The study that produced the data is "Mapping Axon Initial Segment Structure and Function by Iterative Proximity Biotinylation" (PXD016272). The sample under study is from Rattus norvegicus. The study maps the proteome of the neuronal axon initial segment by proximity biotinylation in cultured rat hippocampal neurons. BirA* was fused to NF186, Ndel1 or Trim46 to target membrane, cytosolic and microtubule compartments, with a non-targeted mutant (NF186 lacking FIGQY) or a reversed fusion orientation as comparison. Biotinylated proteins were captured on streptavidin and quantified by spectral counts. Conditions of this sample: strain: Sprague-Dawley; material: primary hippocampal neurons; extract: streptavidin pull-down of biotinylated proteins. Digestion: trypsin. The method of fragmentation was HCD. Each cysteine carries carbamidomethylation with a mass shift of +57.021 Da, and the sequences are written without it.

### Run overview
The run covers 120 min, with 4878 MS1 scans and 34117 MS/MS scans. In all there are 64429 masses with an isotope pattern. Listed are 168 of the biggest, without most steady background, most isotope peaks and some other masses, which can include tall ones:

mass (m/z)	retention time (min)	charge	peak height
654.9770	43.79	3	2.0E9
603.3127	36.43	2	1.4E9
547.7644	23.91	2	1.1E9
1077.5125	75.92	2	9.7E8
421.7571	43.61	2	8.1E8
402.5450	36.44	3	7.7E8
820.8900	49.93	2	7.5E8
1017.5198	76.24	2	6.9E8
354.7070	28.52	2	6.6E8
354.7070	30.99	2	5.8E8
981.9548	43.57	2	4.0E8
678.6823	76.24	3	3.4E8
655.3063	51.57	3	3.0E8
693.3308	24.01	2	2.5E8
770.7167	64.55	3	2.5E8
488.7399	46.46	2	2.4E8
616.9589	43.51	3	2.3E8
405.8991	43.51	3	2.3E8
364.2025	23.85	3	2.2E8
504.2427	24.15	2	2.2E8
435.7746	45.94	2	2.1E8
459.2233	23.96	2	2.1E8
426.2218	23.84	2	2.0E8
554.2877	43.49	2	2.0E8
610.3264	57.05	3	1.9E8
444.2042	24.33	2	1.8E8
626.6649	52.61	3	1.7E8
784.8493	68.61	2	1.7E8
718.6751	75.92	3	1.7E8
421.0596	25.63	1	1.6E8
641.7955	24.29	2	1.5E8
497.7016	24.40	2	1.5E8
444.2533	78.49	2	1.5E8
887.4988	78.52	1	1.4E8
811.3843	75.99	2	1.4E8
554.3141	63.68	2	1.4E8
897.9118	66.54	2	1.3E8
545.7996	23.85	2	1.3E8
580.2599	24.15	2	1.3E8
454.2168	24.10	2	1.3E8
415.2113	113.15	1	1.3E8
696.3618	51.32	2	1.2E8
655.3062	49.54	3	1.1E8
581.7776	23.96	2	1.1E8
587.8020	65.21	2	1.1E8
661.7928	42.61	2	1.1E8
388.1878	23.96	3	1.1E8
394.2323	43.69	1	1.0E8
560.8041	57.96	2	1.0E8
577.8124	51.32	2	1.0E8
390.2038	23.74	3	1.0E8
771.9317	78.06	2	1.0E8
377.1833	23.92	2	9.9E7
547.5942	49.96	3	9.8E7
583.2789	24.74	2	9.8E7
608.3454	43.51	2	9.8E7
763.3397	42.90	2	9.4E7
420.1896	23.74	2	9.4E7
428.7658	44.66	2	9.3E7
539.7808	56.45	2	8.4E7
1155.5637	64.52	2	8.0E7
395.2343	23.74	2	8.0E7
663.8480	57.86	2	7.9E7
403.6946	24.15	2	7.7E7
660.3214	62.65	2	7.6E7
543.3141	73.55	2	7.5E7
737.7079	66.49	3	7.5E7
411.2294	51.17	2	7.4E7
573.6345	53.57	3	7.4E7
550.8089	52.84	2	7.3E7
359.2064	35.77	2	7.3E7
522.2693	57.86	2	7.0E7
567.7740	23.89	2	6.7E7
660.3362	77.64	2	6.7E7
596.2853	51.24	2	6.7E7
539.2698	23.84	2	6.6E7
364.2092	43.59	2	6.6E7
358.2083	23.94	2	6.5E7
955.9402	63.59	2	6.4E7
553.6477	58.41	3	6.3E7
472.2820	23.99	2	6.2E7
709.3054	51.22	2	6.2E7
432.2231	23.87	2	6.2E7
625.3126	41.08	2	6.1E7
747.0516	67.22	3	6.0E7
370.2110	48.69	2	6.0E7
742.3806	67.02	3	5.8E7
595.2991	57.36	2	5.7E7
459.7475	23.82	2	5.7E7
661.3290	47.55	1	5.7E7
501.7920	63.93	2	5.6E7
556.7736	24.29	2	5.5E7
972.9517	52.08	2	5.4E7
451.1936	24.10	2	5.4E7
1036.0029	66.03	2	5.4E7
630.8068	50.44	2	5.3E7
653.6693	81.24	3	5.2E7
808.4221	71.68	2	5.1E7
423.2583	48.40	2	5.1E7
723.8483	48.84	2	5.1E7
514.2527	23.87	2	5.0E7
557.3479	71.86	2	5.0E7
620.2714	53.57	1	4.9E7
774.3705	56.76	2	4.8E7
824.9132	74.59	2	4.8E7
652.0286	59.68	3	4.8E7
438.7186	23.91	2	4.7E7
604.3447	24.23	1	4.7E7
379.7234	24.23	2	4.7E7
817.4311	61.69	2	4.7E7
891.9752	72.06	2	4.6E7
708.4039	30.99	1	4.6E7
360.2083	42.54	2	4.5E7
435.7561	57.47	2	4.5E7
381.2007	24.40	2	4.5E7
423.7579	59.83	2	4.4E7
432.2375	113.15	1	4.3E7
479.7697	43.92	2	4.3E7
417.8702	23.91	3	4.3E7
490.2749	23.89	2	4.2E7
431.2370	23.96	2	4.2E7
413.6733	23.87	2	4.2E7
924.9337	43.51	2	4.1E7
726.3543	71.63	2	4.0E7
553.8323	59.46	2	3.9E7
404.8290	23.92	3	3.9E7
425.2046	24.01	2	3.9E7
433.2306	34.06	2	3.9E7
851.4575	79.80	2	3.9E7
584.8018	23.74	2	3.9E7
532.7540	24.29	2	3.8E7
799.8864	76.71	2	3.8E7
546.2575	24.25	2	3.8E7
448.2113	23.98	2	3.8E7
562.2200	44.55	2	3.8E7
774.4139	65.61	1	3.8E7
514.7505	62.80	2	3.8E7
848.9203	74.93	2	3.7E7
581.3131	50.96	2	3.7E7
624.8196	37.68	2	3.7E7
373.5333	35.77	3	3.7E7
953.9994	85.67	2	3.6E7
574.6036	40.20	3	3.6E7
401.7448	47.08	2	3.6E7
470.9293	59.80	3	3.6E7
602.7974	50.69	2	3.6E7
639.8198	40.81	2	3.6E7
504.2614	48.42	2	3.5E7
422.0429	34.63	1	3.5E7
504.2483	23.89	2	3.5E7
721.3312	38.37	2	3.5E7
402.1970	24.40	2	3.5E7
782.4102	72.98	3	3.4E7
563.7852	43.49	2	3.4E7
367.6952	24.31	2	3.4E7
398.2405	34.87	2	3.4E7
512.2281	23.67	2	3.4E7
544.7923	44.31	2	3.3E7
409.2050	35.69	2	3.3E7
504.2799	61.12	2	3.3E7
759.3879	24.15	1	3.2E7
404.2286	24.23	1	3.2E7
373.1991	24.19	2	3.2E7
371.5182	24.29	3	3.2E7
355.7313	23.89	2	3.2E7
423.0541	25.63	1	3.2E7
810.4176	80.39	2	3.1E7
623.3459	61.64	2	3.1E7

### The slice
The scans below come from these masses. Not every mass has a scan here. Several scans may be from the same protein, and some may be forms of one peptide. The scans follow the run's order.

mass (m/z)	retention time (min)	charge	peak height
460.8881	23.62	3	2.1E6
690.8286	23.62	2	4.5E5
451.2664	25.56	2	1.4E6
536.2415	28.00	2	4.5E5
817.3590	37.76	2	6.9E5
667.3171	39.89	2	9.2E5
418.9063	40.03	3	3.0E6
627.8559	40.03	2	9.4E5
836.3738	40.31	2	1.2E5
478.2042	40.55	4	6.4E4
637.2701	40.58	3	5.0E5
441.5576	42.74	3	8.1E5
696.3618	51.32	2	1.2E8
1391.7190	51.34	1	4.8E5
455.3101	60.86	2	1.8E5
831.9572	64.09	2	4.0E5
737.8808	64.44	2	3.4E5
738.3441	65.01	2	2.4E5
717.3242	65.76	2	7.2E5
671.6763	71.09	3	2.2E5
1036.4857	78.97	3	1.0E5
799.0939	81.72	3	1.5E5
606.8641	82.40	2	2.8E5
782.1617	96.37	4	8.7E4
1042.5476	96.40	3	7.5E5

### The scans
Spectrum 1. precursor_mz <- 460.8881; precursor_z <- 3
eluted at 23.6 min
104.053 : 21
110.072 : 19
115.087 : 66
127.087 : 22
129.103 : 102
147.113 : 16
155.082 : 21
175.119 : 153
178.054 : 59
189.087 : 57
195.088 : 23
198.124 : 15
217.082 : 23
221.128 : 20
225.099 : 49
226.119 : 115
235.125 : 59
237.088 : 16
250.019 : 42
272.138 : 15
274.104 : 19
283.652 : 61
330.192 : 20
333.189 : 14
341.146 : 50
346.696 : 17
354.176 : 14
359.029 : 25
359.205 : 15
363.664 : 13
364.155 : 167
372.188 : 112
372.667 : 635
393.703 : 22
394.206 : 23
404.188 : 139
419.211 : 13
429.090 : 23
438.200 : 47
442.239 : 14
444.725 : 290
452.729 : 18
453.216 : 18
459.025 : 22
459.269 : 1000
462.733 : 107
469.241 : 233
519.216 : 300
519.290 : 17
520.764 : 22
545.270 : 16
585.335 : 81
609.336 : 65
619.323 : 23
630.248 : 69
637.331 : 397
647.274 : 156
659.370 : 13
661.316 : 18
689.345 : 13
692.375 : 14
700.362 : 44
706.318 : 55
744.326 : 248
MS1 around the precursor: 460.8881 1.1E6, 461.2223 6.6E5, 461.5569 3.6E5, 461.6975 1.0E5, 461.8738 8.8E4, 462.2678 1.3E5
Identified fragments: y1 +R at 175.119, y4 +GGD at 404.188, y5 +D at 519.216, y6 +Q at 647.274, y7 +P at 744.326, y7²⁺ at 372.667, b4 at 372.188, b5 +P at 469.241, b5²⁺ at 235.125, b6²⁺ +P at 283.652, b7 +A at 637.331, y2-H2O at 272.138, y6-NH3 at 630.248, y7-H2O²⁺ at 363.664, y7-NH3²⁺ at 364.155, b4-H2O at 354.176, b5-H2O²⁺ at 226.119, b7-H2O at 619.323, a7 at 609.336, GP-CO internal at 127.087, GP internal at 155.082, PQD internal at 341.146, PAPQ internal at 394.206
Sequence: KADGPPAPQDGGDR - firm
Source protein: TBC1 domain family, member 10b (Predicted) (Tbc1d10b, A6I9M3)

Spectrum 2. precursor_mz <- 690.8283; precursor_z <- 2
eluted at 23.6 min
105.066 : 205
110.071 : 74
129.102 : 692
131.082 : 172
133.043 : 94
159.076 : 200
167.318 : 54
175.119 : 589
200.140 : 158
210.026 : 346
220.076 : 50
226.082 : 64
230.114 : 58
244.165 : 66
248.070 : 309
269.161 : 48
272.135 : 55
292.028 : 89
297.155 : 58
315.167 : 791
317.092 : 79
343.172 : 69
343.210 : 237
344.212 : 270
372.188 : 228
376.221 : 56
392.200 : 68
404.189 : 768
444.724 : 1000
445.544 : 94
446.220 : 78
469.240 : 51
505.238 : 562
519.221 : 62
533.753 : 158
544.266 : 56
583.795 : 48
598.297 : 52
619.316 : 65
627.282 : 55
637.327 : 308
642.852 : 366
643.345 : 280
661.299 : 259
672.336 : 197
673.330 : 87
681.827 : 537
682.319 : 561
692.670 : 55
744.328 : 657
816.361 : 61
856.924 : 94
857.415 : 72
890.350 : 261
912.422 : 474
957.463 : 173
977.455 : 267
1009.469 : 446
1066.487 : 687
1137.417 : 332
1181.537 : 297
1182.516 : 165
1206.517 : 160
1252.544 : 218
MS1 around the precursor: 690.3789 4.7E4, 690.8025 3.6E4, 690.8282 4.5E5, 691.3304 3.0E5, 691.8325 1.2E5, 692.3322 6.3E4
Same neutral mass as scan 1, in a different charge state and at about the same time. Shared peaks include scan 1's b4, b5, b7, y1, y4, y5 and y7.
Identified fragments: y1 +R at 175.119, y4 +GGD at 404.189, y5 +D at 519.221, y7 +PQ at 744.328, y9 +PA at 912.422, y10 +P at 1009.469, y10²⁺ at 505.238, y11 +G at 1066.487, y11²⁺ at 533.753, y12 +D at 1181.537, y13 +A at 1252.544, b2 +KA at 200.140, b3 +D at 315.167, b4 +G at 372.188, b5 +P at 469.240, b7 +PA at 637.327, b10 +PQD at 977.455, b13 +GGD at 1206.517, y2-H2O at 272.135, b3-H2O at 297.155, b7-H2O at 619.316, precursor-H2O²⁺ at 681.827, precursor-NH3²⁺ at 682.319
Sequence: KADGPPAPQDGGDR - firm
Source protein: TBC1 domain family, member 10b (Predicted) (Tbc1d10b, A6I9M3)

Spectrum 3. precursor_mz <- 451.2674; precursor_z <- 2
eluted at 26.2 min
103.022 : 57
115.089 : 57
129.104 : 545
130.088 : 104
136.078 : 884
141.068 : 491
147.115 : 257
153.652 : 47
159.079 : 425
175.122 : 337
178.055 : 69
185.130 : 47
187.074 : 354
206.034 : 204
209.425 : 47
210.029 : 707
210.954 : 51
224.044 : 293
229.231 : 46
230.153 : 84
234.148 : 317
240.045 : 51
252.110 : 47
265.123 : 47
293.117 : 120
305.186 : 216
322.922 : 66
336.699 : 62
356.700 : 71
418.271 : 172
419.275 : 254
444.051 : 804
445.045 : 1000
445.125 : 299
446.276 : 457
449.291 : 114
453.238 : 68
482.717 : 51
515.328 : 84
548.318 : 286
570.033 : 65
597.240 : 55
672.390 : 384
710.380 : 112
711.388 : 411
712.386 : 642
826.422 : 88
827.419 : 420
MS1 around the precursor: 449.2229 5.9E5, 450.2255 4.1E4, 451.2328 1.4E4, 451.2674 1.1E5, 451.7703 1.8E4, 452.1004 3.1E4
Identified fragments: -
Sequence: none found

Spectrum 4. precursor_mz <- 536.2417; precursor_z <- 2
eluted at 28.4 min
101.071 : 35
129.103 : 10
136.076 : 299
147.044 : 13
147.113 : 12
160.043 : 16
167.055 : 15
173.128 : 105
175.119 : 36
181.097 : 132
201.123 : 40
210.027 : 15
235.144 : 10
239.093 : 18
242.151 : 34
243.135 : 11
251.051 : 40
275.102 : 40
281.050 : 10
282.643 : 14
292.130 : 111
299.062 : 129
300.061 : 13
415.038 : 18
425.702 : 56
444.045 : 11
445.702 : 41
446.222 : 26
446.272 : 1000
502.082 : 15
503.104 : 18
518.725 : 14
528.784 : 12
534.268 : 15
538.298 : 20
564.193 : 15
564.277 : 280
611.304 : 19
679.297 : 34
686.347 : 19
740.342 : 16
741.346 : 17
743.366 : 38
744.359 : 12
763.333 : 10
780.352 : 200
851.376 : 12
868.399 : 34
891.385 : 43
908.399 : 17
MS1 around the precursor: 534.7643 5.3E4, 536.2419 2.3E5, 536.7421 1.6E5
Identified fragments: y1 +R at 175.119, y4 +PYE at 564.277, y4²⁺ at 282.643, y5 +D at 679.297, y6 +T at 780.352, y7 +Q at 908.399, b2 +YQ at 292.130, y6-NH3 at 763.333, y7-NH3 at 891.385, y7-H2O²⁺ at 445.702, b2-NH3 at 275.102, imm Q at 101.071, imm Y at 136.076
Sequence: YQTDPYER - firm
Source protein: Peptidyl-prolyl cis-trans isomerase (Ppil4, D4AEG3)

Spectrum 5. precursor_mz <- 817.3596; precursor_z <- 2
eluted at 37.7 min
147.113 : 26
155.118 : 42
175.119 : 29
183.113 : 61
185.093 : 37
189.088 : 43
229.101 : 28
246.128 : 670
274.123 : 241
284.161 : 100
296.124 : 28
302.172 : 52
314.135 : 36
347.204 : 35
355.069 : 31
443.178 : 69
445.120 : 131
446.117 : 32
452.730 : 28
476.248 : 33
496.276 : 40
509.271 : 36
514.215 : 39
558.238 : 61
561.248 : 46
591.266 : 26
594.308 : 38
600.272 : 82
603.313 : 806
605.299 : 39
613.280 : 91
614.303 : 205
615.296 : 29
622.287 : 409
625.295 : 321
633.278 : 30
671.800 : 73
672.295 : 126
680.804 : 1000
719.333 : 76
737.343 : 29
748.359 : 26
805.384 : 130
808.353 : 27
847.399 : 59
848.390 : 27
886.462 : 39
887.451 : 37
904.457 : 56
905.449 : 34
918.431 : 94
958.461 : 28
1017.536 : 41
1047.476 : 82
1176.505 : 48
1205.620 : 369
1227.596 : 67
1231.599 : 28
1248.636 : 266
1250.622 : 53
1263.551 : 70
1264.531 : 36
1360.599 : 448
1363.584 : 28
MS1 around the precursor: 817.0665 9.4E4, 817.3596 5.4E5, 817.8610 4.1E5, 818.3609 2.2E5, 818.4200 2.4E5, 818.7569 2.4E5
Identified fragments: y1 +R at 175.119, y3 +TA at 347.204, y4 +E at 476.248, y6 +NE at 719.333, y7 +Q at 847.399, y8 +A at 918.431, y9 +E at 1047.476, y10 +E at 1176.505, y11 +S at 1263.551, y12 +P at 1360.599, y12²⁺ at 680.804, y13²⁺ +L at 737.343, b2 +CL at 274.123, y12-H2O²⁺ at 671.800, y12-NH3²⁺ at 672.295, a2 at 246.128, precursor-H2O²⁺ at 808.353, PS internal at 185.093, PSE-H2O internal at 296.124, PSE internal at 314.135, PSEE internal at 443.178, PSEEA internal at 514.215
Sequence: CLPSEEAQNEETAR - firm
Source protein: WW domain-containing oxidoreductase (AABR07043897.1, A0ABK0LQK5)

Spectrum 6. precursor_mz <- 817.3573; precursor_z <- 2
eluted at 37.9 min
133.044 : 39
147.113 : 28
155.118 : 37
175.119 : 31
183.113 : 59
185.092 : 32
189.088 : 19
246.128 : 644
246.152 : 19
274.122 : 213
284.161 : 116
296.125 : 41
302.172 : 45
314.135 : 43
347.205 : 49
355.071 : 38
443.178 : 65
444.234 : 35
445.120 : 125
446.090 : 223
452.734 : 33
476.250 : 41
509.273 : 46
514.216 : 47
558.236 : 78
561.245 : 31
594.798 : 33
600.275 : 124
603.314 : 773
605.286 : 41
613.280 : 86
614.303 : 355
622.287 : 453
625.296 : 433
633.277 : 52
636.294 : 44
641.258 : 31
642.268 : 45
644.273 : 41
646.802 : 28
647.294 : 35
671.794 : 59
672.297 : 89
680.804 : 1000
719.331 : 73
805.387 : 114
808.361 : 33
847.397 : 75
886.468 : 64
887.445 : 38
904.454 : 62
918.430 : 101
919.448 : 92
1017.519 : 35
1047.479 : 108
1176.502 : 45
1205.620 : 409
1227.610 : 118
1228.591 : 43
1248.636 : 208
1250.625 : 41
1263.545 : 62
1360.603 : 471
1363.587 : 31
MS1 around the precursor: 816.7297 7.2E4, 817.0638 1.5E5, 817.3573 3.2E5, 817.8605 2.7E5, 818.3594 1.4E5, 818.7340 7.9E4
Same precursor as scan 5 and at about the same time. The peaks in common include scan 5's y6, y7, y8, y9, y10, y11, y12 and y12²⁺.
Identified fragments: y1 +R at 175.119, y2 +A at 246.152, y3 +T at 347.205, y4 +E at 476.250, y5 +E at 605.286, y6 +N at 719.331, y7 +Q at 847.397, y8 +A at 918.430, y9 +E at 1047.479, y10 +E at 1176.502, y11 +S at 1263.545, y12 +P at 1360.603, y12²⁺ at 680.804, b2 +CL at 274.122, y12-H2O²⁺ at 671.794, y12-NH3²⁺ at 672.297, a1 at 133.044, a2 at 246.128, precursor-H2O²⁺ at 808.361, PSE-H2O internal at 296.125, PSE internal at 314.135, PSEE internal at 443.178, PSEEA internal at 514.216
Sequence: CLPSEEAQNEETAR - firm
Source protein: WW domain-containing oxidoreductase (AABR07043897.1, A0ABK0LQK5)

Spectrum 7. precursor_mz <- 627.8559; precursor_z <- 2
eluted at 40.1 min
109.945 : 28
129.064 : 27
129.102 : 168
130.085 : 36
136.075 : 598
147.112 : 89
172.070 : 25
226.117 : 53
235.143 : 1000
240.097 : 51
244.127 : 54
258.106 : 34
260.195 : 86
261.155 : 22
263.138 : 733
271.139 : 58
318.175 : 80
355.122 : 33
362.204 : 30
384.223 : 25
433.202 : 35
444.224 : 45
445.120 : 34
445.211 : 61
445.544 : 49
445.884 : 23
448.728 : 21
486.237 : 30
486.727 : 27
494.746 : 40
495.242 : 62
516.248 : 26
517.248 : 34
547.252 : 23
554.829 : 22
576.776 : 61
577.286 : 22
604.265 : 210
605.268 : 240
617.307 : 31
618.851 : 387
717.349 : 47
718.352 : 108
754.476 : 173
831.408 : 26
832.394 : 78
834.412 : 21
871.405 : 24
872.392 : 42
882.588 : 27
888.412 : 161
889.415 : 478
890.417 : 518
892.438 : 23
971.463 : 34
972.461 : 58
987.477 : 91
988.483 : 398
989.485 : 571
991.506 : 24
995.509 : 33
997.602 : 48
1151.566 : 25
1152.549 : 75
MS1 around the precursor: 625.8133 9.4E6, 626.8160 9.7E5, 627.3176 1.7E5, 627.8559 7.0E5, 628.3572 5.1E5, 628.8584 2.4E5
Identified fragments: y1 +K at 147.112, y2 +L at 260.195, y7 at 754.476, y9 +DK at 997.602, b2 +EQ at 258.106, b8²⁺ at 448.728, b9 +V at 995.509, y1-H2O at 129.102, y1-NH3 at 130.085, b2-H2O at 240.097, b3-H2O at 355.122, precursor-H2O²⁺ at 618.851
Sequence: EQDKPANLVLK - good
Source protein: Peptidyl-prolyl cis-trans isomerase (Ppil4, D4AEG3)

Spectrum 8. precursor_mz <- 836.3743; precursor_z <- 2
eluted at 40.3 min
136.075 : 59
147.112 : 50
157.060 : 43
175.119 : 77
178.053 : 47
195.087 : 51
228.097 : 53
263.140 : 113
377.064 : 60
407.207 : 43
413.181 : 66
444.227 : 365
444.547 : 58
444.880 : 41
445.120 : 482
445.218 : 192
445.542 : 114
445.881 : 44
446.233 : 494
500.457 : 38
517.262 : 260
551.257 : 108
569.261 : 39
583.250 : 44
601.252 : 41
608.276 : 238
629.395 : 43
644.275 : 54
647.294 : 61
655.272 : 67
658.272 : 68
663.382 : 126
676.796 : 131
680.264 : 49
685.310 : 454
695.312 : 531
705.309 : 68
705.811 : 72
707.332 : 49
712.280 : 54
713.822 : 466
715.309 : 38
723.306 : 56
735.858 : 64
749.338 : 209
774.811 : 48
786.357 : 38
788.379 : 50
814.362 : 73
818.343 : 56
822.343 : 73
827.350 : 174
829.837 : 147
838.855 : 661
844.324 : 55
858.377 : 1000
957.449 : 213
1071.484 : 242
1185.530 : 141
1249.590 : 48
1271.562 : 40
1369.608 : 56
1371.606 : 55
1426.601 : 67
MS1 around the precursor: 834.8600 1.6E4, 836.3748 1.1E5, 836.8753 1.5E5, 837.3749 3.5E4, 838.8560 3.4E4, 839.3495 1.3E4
Identified fragments: y1 +R at 175.119, y3 +MT at 407.207, y5 +GS at 551.257, y6 +G at 608.276, y7 +S at 695.312, y8 +Y at 858.377, y9 +V at 957.449, y10 +N at 1071.484, y11 +N at 1185.530, y13 +PS at 1369.608, y13²⁺ at 685.310, y14²⁺ +G at 713.822, y15²⁺ +A at 749.338, b7 at 601.252, b8 +N at 715.309, b9 +V at 814.362, y13-NH3²⁺ at 676.796, y14-NH3²⁺ at 705.309, b2-H2O at 157.060, b3-H2O at 228.097, b7-H2O at 583.250, VY internal at 263.140, imm Y at 136.075, y14-NH3²⁺ 13C at 705.811
Sequence: SSAGPSNNVYSGGSMTR - firm
Source protein: Serine/threonine-protein kinase MARK1 (Mark1, O08678)

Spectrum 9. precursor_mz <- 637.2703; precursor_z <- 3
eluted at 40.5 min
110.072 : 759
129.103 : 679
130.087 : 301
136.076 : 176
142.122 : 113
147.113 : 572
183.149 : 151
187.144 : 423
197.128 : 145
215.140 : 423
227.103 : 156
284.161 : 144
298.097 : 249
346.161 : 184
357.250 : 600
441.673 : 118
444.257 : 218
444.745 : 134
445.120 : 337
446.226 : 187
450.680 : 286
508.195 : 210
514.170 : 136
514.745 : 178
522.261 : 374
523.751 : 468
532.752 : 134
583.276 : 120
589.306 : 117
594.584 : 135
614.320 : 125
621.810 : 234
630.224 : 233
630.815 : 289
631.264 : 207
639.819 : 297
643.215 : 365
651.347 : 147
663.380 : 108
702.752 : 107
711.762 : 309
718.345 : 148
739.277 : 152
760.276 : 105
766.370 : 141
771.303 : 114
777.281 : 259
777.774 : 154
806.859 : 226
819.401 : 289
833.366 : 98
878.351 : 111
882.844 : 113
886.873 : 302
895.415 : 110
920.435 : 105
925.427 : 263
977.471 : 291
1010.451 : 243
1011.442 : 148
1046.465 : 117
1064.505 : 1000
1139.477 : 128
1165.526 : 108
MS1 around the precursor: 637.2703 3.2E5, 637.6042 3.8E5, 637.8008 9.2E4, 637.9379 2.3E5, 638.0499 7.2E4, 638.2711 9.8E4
Identified fragments: y1 +K at 147.113, y3 +PI at 357.250, y5 +YM at 651.347, y6 +D at 766.370, y7 +E at 895.415, y8 +D at 1010.451, y9 +E at 1139.477, y13²⁺ at 806.859, y14²⁺ +C at 886.873, b2 +HC at 298.097, b4 +SE at 514.170, b5 +E at 643.215, b6 +K at 771.303, b7²⁺ +E at 450.680, b8²⁺ +D at 508.195, b10²⁺ +ED at 630.224, b11²⁺ +Y at 711.762, b12²⁺ +M at 777.281, y1-H2O at 129.103, y1-NH3 at 130.087, y14-NH3²⁺ at 878.351, b7-H2O²⁺ at 441.673, b11-H2O²⁺ at 702.752, precursor-H2O³⁺ at 631.264, imm H at 110.072, imm Y at 136.076
Sequence: HCSEEKEDEDYMPIK - firm
Source protein: Peptidyl-prolyl cis-trans isomerase (Ppil4, D4AEG3)

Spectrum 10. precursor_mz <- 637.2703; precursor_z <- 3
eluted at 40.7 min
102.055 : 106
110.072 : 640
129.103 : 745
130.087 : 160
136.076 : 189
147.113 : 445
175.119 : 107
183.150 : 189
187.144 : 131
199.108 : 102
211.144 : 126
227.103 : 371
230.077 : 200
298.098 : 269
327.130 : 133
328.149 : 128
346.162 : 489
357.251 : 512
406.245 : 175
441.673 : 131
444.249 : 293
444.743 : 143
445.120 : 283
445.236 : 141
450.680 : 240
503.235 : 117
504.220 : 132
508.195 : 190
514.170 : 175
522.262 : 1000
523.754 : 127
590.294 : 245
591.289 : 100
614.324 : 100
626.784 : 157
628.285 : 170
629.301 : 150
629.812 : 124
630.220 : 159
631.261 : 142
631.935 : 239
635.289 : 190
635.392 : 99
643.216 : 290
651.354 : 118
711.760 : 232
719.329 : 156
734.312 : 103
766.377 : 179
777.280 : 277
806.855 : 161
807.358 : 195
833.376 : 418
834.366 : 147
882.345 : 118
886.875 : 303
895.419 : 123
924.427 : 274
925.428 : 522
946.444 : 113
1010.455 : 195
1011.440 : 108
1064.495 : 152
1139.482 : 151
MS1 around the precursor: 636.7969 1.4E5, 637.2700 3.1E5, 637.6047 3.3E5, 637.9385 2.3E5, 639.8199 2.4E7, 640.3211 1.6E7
The same precursor as scan 9 and at about the same time. Recurring here: that scan's y3, y5, y6, y7, y8, y9, y13²⁺ and y14²⁺.
Identified fragments: y1 +K at 147.113, y3 +PI at 357.251, y5 +YM at 651.354, y6 +D at 766.377, y7 +E at 895.419, y8 +D at 1010.455, y9 +E at 1139.482, y13²⁺ at 806.855, y14²⁺ +C at 886.875, b2 +HC at 298.098, b4 +SE at 514.170, b5 +E at 643.216, b7²⁺ +KE at 450.680, b8²⁺ +D at 508.195, b10²⁺ +ED at 630.220, b11²⁺ +Y at 711.760, b12²⁺ +M at 777.280, b14²⁺ +PI at 882.345, y1-H2O at 129.103, y1-NH3 at 130.087, b7-H2O²⁺ at 441.673, precursor-H2O³⁺ at 631.261, imm E at 102.055, imm H at 110.072, imm Y at 136.076, y13²⁺ 13C at 807.358
Sequence: HCSEEKEDEDYMPIK - firm
Source protein: Peptidyl-prolyl cis-trans isomerase (Ppil4, D4AEG3)

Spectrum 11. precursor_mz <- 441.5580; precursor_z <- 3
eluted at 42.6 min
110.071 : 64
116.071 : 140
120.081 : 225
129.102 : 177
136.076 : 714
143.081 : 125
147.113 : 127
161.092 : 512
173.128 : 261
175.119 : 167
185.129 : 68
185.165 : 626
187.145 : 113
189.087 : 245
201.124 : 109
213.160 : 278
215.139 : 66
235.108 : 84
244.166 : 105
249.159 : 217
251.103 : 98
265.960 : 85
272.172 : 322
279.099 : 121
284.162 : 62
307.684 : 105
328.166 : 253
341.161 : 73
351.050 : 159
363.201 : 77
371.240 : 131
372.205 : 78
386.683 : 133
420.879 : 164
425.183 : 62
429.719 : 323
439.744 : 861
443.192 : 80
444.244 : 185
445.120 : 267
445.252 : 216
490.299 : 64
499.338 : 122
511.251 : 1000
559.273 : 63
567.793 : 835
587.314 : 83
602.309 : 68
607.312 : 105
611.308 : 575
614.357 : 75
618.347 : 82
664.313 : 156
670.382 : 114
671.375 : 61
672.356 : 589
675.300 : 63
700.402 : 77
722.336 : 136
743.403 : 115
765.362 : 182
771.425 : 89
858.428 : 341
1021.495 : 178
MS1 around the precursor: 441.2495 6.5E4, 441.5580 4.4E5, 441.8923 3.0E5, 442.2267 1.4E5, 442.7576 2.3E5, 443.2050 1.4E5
Identified fragments: -
Sequence: unassigned

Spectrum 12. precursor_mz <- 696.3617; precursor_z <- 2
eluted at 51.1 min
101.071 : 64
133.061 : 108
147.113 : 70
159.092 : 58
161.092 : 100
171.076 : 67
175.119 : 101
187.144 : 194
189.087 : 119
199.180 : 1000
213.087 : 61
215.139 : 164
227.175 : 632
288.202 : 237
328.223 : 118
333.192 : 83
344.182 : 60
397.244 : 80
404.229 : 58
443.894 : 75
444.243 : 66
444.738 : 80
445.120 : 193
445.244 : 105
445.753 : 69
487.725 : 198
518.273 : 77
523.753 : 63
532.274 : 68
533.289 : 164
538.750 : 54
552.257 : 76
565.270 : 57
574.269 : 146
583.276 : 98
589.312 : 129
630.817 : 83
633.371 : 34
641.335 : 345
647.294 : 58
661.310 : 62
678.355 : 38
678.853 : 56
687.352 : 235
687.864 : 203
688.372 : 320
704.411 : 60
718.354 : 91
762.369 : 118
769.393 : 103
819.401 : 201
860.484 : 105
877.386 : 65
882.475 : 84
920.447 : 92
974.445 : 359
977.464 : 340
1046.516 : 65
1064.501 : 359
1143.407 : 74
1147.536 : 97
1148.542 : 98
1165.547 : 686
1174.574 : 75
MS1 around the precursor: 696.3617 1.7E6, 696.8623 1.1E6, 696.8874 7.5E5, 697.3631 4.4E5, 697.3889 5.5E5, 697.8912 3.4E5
Identified fragments: y1 +K at 147.113, y6 at 762.369, y8 +SQ at 977.464, y9 +S at 1064.501, y10 +T at 1165.547, y10²⁺ at 583.276, b2 +LL at 227.175, b3 +T at 328.223, y9-H2O²⁺ at 523.753, y10-H2O at 1147.536, y10-H2O²⁺ at 574.269, y11-H2O²⁺ at 630.817, b4-H2O at 397.244, a2 at 199.180, precursor-H2O²⁺ at 687.352, TS-CO internal at 161.092, TS-H2O internal at 171.076, LT-CO internal at 187.144, TS internal at 189.087, LT internal at 215.139, imm Q at 101.071, y10-H2O 13C at 1148.542
Sequence: LLTSSQINDCLK - good
Source protein: Neurexophilin and PC-esterase domain family, member 1 (Nxpe1, A0ABK0LNL2)

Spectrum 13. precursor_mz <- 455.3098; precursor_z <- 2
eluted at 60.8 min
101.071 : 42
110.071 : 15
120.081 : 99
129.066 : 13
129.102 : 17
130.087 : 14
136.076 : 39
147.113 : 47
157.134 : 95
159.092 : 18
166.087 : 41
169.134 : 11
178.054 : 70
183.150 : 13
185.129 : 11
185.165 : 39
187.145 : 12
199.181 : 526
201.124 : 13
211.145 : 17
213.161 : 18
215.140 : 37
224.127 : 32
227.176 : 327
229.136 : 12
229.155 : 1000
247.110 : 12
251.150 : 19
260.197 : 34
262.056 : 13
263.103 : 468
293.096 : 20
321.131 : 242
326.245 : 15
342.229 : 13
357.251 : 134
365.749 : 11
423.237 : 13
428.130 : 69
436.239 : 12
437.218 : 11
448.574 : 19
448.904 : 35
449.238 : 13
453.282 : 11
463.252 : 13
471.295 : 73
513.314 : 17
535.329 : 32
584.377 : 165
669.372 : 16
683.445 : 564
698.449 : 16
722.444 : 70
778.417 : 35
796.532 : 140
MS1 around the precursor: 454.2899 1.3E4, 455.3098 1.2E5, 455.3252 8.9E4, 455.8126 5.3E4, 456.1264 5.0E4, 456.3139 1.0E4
Identified fragments: y1 +K at 147.113, y2 +I at 260.197, y3 +P at 357.251, y4 +N at 471.295, y5 +L at 584.377, y6 +V at 683.445, y6²⁺ at 342.229, y7 +L at 796.532, b2 +LL at 227.176, b3 +V at 326.245, y1-H2O at 129.102, y1-NH3 at 130.087, y4-H2O at 453.282, a2 at 199.181, PI-CO internal at 183.150, LV-CO internal at 185.165, PI internal at 211.145, LV internal at 213.161
Sequence: LLVLNPIK - firm
Source protein: Serine/threonine-protein kinase MARK1 (Mark1, O08678)

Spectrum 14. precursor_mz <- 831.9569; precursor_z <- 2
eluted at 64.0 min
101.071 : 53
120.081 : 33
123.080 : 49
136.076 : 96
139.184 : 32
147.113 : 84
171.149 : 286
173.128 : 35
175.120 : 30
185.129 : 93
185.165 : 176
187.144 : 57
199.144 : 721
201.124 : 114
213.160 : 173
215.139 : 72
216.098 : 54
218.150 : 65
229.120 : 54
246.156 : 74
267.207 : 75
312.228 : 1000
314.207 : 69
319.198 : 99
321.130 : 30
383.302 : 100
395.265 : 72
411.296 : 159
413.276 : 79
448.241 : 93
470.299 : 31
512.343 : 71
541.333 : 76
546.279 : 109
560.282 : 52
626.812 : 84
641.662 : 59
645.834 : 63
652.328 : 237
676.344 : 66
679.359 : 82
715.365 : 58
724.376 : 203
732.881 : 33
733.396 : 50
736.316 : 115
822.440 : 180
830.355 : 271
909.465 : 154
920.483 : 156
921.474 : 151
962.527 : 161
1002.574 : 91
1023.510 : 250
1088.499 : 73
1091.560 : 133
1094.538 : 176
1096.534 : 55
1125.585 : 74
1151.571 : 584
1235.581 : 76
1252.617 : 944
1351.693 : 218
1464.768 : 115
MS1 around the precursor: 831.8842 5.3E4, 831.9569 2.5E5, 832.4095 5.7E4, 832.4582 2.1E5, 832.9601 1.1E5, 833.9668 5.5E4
Identified fragments: y1 +K at 147.113, y2 +A at 218.150, y3 +T at 319.198, y4 +E at 448.241, y6 +GF at 652.328, y8 +GI at 822.440, y9 +S at 909.465, y10 +N at 1023.510, y11 +A at 1094.538, y12 +G at 1151.571, y13 +T at 1252.617, y13²⁺ at 626.812, y14 +V at 1351.693, y14²⁺ at 676.344, y15 +L at 1464.768, y15²⁺ at 732.881, b2 +VV at 199.144, b3 +L at 312.228, b4 +V at 411.296, b5 +T at 512.343, y2-NH3 at 201.124, y13-NH3 at 1235.581, y15-NH3²⁺ at 724.376, a2 at 171.149, a4 at 383.302, VL-CO internal at 185.165, VL internal at 213.160, LVT internal at 314.207, VLVT internal at 413.276, imm F at 120.081
Sequence: VVLVTGANSGIGFETAK - firm
Source protein: WW domain-containing oxidoreductase (AABR07043897.1, A0ABK0LQK5)

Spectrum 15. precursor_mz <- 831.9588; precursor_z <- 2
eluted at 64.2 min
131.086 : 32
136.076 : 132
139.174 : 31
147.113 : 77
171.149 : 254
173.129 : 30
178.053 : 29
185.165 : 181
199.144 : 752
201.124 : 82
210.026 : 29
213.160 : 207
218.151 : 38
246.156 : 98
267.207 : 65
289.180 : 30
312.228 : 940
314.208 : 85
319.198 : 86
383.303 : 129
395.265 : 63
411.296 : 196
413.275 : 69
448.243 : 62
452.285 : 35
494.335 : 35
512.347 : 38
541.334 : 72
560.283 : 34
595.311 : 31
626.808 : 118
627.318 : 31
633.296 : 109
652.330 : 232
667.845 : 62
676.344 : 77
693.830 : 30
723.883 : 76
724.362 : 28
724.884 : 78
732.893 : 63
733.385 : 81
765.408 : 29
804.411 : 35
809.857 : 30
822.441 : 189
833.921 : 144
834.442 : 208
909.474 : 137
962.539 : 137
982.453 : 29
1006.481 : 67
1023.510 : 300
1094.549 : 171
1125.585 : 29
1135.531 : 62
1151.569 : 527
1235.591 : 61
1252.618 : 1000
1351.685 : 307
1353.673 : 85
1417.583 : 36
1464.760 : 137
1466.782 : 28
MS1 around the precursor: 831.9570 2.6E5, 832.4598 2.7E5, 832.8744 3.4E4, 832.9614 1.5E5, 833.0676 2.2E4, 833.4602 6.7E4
The same precursor as scan 14 and at about the same time. Shared peaks include that scan's y11, y12, y13, y13²⁺, y14, y14²⁺, y15 and y15²⁺.
Identified fragments: y1 +K at 147.113, y2 +A at 218.151, y3 +T at 319.198, y4 +E at 448.243, y5 +F at 595.311, y6 +G at 652.330, y7 +I at 765.408, y8 +G at 822.441, y9 +S at 909.474, y10 +N at 1023.510, y11 +A at 1094.549, y12 +G at 1151.569, y13 +T at 1252.618, y13²⁺ at 626.808, y14 +V at 1351.685, y14²⁺ at 676.344, y15 +L at 1464.760, y15²⁺ at 732.893, b2 +VV at 199.144, b3 +L at 312.228, b4 +V at 411.296, b5 +T at 512.347, y2-NH3 at 201.124, y8-H2O at 804.411, y10-NH3 at 1006.481, y13-NH3 at 1235.591, y14-NH3²⁺ at 667.845, y15-H2O²⁺ at 723.883, y15-NH3²⁺ at 724.362, b5-H2O at 494.335, a2 at 171.149, a4 at 383.303, VL-CO internal at 185.165, VL internal at 213.160, LVT internal at 314.208, VLVT internal at 413.275
Sequence: VVLVTGANSGIGFETAK - firm
Source protein: WW domain-containing oxidoreductase (AABR07043897.1, A0ABK0LQK5)

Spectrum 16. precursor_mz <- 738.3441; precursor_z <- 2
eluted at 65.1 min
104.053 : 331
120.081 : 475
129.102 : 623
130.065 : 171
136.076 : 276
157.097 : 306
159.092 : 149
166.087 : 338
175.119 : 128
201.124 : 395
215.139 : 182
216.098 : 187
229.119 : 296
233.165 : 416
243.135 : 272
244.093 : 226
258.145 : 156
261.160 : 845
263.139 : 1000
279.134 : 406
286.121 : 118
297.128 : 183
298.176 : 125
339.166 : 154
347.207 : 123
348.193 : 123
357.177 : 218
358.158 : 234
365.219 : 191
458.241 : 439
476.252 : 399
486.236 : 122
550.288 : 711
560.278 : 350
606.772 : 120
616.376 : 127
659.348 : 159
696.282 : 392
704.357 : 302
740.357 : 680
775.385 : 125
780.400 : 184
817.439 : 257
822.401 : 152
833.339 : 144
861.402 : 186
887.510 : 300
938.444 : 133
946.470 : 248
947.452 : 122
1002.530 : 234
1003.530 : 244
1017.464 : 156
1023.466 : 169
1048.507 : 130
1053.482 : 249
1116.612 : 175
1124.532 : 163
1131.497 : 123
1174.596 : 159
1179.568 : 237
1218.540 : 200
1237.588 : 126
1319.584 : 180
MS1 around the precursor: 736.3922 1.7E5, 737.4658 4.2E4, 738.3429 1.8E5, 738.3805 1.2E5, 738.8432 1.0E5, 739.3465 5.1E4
Identified fragments: y1 +F at 166.087, y2 +M at 297.128, y6 at 696.282, y7 +H at 833.339, y9 +AL at 1017.464, y10 +N at 1131.497, y11 +S at 1218.540, y12 +T at 1319.584, b2 +GV at 157.097, b3 +T at 258.145, b8 at 780.400, b11 +PGN at 1048.507, b12 +M at 1179.568, a2 at 129.102, imm M at 104.053, imm F at 120.081
Sequence: GVTSNALHPGNMMF - firm
Source protein: WW domain-containing oxidoreductase (AABR07043897.1, A0ABK0LQK5)

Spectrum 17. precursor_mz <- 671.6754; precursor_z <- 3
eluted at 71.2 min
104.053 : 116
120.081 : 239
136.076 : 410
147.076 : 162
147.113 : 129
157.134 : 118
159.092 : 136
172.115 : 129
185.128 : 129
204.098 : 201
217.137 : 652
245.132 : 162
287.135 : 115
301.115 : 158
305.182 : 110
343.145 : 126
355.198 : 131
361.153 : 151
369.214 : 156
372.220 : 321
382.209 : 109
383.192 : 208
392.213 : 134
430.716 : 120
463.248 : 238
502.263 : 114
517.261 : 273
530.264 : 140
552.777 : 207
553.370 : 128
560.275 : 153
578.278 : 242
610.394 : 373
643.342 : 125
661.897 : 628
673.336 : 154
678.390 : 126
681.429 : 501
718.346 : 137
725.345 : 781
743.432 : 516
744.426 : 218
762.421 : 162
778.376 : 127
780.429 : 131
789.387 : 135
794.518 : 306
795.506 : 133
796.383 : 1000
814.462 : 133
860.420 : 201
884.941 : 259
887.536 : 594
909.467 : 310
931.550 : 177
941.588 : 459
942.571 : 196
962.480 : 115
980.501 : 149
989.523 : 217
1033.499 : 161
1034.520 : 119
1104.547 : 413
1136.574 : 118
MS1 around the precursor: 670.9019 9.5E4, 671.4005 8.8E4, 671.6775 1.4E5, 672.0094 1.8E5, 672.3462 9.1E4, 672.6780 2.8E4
Identified fragments: -
Sequence: unknown
Some peaks fit a peptide that may have been co-isolated: QGTIFLAGPPLVK (2+, m/z 670.90): y1 at 147.113, b3 at 287.135, y5 at 553.370, y6 at 610.394, y7 at 681.429, y8 at 794.518, y9 at 941.588

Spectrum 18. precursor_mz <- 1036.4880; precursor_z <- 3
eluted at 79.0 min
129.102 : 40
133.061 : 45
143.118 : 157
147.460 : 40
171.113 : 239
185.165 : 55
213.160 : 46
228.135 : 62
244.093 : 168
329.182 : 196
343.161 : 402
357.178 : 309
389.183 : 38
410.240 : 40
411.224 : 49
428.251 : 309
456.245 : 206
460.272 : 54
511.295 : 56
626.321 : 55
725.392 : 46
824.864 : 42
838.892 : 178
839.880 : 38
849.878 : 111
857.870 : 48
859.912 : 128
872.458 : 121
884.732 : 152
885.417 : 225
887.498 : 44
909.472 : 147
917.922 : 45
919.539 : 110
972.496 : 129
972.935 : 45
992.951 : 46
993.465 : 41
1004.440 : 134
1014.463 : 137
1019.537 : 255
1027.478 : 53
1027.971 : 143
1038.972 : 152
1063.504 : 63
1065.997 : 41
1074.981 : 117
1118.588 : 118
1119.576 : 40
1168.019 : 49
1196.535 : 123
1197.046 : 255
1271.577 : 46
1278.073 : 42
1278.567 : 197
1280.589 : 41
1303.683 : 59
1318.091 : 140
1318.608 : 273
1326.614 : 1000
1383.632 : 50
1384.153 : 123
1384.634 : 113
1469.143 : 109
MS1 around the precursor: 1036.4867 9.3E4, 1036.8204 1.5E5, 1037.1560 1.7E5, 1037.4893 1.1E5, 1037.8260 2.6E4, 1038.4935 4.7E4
Identified fragments: y4 at 511.295, y5 +D at 626.321, y6 +V at 725.392, y7 +F at 872.458, y8 +F at 1019.537, y9 +V at 1118.588, y11 +GQ at 1303.683, y18²⁺ at 1074.981, y19²⁺ +W at 1168.019, y20²⁺ +G at 1196.535, y21²⁺ +Y at 1278.073, y22²⁺ +P at 1326.614, y25²⁺ +GDL at 1469.143, b2 +VA at 171.113, b3 +G at 228.135, b4 +D at 343.161, b5 +L at 456.245, y1-H2O at 129.102, y18-H2O²⁺ at 1065.997, y22-NH3²⁺ at 1318.091, a2 at 143.118, a5 at 428.251, EN internal at 244.093, AGDL internal at 357.178, y20²⁺ 13C at 1197.046
Sequence: VAGDLPYGWEQETDENGQVFFVDHINK - firm
Source protein: WW domain-containing oxidoreductase (AABR07043897.1, A0ABK0LQK5)

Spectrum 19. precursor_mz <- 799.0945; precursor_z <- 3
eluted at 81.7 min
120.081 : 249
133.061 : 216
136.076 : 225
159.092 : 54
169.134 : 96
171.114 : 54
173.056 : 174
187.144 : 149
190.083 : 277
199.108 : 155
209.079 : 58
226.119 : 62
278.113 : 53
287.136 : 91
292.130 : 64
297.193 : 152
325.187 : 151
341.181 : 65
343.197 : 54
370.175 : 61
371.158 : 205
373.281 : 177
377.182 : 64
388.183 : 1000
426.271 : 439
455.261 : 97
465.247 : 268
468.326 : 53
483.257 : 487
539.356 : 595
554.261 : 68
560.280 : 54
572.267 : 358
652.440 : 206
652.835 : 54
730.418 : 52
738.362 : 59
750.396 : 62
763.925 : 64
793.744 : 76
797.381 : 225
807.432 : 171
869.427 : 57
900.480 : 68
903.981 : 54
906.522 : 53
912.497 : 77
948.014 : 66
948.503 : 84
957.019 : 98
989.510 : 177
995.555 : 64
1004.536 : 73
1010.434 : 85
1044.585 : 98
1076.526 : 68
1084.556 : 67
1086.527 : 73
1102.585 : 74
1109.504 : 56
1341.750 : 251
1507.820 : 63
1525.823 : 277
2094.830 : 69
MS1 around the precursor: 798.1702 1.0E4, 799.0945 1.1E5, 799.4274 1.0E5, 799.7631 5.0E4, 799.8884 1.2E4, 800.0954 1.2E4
Identified fragments: y1 +N at 133.061, y2 +G at 190.083, y4 +PT at 388.183, y6 +PS at 572.267, y9 +PSL at 869.427, y20²⁺ at 957.019, b4 at 287.136, b6 +PV at 483.257, b10 at 807.432, b11 +V at 906.522, b17²⁺ at 763.925, b20²⁺ +PSL at 912.497, b22²⁺ +PS at 1004.536, y2-NH3 at 173.056, y4-H2O at 370.175, y4-NH3 at 371.158, y6-H2O at 554.261, y20-H2O²⁺ at 948.014, y20-NH3²⁺ at 948.503, b6-H2O at 465.247, b22-H2O²⁺ at 995.555, a6 at 455.261, AV internal at 171.114, PT internal at 199.108, AGP internal at 226.119, AGPV internal at 325.187
Sequence: ASAGPVPGAVVIAEGLHPSLPSPTGN - good
Source protein: TBC1 domain family, member 10b (Predicted) (Tbc1d10b, A6I9M3)

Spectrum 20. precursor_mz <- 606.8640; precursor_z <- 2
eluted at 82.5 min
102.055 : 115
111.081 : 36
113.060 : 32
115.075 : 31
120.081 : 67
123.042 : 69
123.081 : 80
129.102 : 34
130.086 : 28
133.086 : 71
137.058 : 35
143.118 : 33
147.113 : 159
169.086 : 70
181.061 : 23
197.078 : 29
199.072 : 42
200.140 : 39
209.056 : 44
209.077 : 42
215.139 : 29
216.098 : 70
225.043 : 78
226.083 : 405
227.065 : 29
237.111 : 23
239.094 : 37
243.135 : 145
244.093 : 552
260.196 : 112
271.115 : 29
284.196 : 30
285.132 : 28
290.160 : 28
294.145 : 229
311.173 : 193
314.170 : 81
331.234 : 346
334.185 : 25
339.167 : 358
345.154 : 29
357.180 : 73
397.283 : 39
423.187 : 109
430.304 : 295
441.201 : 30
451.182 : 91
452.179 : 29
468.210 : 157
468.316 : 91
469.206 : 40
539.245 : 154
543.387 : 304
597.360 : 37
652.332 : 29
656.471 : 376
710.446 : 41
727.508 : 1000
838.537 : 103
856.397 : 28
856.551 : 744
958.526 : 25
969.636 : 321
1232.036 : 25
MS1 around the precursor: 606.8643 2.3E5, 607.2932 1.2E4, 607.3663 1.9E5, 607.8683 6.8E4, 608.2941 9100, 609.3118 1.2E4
Identified fragments: y1 +K at 147.113, y2 +I at 260.196, y6 at 727.508, y7 +E at 856.551, b4 at 357.180, y1-H2O at 129.102, y1-NH3 at 130.086, y7-H2O at 838.537, b4-H2O at 339.167, b5-H2O at 468.210, a3 at 200.140, QLII internal at 468.316, imm E at 102.055
Sequence: GAVEEQLIIIK - tentative
Source protein: Cilia and flagella associated protein 46 (Cfap46, D3Z8S9), if the peptide is right

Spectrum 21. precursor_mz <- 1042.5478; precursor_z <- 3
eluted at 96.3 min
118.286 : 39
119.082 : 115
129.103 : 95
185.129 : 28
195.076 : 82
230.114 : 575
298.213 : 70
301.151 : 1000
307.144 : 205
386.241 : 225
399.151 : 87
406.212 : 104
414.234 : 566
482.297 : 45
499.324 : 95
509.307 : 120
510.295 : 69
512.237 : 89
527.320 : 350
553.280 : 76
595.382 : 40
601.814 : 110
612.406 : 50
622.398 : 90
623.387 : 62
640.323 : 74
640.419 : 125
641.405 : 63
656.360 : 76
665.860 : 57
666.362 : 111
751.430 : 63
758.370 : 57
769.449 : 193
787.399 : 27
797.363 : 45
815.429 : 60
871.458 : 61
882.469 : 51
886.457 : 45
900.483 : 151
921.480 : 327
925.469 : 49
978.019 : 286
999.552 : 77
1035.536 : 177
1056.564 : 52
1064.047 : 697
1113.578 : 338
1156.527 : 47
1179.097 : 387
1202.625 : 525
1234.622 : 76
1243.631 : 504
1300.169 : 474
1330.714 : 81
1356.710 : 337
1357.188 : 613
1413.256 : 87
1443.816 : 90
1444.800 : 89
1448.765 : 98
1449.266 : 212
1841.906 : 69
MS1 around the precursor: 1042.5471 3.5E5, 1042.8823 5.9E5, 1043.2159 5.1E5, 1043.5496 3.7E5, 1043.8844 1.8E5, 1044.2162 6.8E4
Identified fragments: y2 +CK at 307.144, y3 +V at 406.212, y4 +F at 553.280, y5 +L at 666.362, y10 at 1202.625, y10²⁺ at 601.814, y11 +K at 1330.714, y11²⁺ at 665.860, y12 +I at 1443.816, y14²⁺ +AD at 815.429, y16²⁺ +PD at 921.480, y17²⁺ +L at 978.019, y18²⁺ +D at 1035.536, y19²⁺ +G at 1064.047, y20²⁺ +V at 1113.578, y21²⁺ +M at 1179.097, y22²⁺ +E at 1243.631, y23²⁺ +L at 1300.169, y24²⁺ +L at 1356.710, y25²⁺ +I at 1413.256, y26²⁺ +A at 1448.765, b2 +TQ at 230.114, b3 +A at 301.151, b4 +I at 414.234, b5 +L at 527.320, b7 +LE at 769.449, b8 +M at 900.483, b9 +V at 999.552, b10 +G at 1056.564, y1-H2O at 129.103, y22-H2O²⁺ at 1234.622, b5-H2O at 509.307, b5-NH3 at 510.295, b6-H2O at 622.398, b6-NH3 at 623.387, b7-H2O at 751.430, b8-H2O at 882.469, a4 at 386.241, a5 at 499.324, AI internal at 185.129, AIL internal at 298.213, PDAD internal at 399.151, PDADI internal at 512.237, y26²⁺ 13C at 1449.266
Sequence: TQAILLEMVGDLPDADIKPPENVLFVCK - firm
Source protein: Peptidyl-prolyl cis-trans isomerase (Ppil4, D4AEG3)

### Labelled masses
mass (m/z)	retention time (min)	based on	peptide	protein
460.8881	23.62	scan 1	KADGPPAPQDGGDR	Tbc1d10b
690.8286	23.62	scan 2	KADGPPAPQDGGDR	Tbc1d10b
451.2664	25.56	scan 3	unknown	-
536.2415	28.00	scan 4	YQTDPYER	Ppil4
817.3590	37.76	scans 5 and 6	CLPSEEAQNEETAR	WW domain-containing oxidoreductase (A0ABK0LQK5)
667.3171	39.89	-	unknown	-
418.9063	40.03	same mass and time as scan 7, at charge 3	EQDKPANLVLK	Ppil4
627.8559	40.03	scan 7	EQDKPANLVLK	Ppil4
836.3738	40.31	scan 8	SSAGPSNNVYSGGSMTR	Mark1
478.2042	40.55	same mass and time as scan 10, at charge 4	HCSEEKEDEDYMPIK	Ppil4
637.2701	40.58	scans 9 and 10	HCSEEKEDEDYMPIK	Ppil4
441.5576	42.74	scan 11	unknown	-
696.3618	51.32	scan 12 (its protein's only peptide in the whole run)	LLTSSQINDCLK	Nxpe1 (rests on one peptide)
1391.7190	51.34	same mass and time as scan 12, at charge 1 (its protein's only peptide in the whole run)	LLTSSQINDCLK	Nxpe1 (rests on one peptide)
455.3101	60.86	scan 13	LLVLNPIK	Mark1
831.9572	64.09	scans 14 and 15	VVLVTGANSGIGFETAK	WW domain-containing oxidoreductase (A0ABK0LQK5)
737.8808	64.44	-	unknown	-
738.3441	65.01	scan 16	GVTSNALHPGNMMF	WW domain-containing oxidoreductase (A0ABK0LQK5)
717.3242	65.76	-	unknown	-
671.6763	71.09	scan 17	unknown	-
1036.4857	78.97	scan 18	VAGDLPYGWEQETDENGQVFFVDHINK	WW domain-containing oxidoreductase (A0ABK0LQK5)
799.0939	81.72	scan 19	ASAGPVPGAVVIAEGLHPSLPSPTGN	Tbc1d10b
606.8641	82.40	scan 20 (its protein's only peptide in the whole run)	GAVEEQLIIIK (only a guess)	Cfap46, if the peptide is right (rests on one peptide)
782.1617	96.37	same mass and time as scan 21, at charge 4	TQAILLEMVGDLPDADIKPPENVLFVCK	Ppil4
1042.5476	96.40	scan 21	TQAILLEMVGDLPDADIKPPENVLFVCK	Ppil4

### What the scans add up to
- Scans 1, 2 and 19: 2 peptides of TBC1 domain family, member 10b (Predicted) (Tbc1d10b, A6I9M3). These scans cover residues 669-694 and 771-784 of its 795 residues.
- Scans 4, 7, 9, 10 and 21: 4 peptides of Peptidyl-prolyl cis-trans isomerase (Ppil4, D4AEG3). These scans cover residues 219-246, 342-352, 391-405 and 461-468 of its 492 residues.
- Scans 5, 6, 14, 15, 16 and 18: 4 peptides of WW domain-containing oxidoreductase (AABR07043897.1, A0ABK0LQK5). These scans cover residues 55-81, 126-142, 315-328 and 382-395 of its 414 residues.
- Scans 8 and 13: 2 peptides of Serine/threonine-protein kinase MARK1 (Mark1, O08678). These scans cover residues 291-298 and 485-501 of its 793 residues.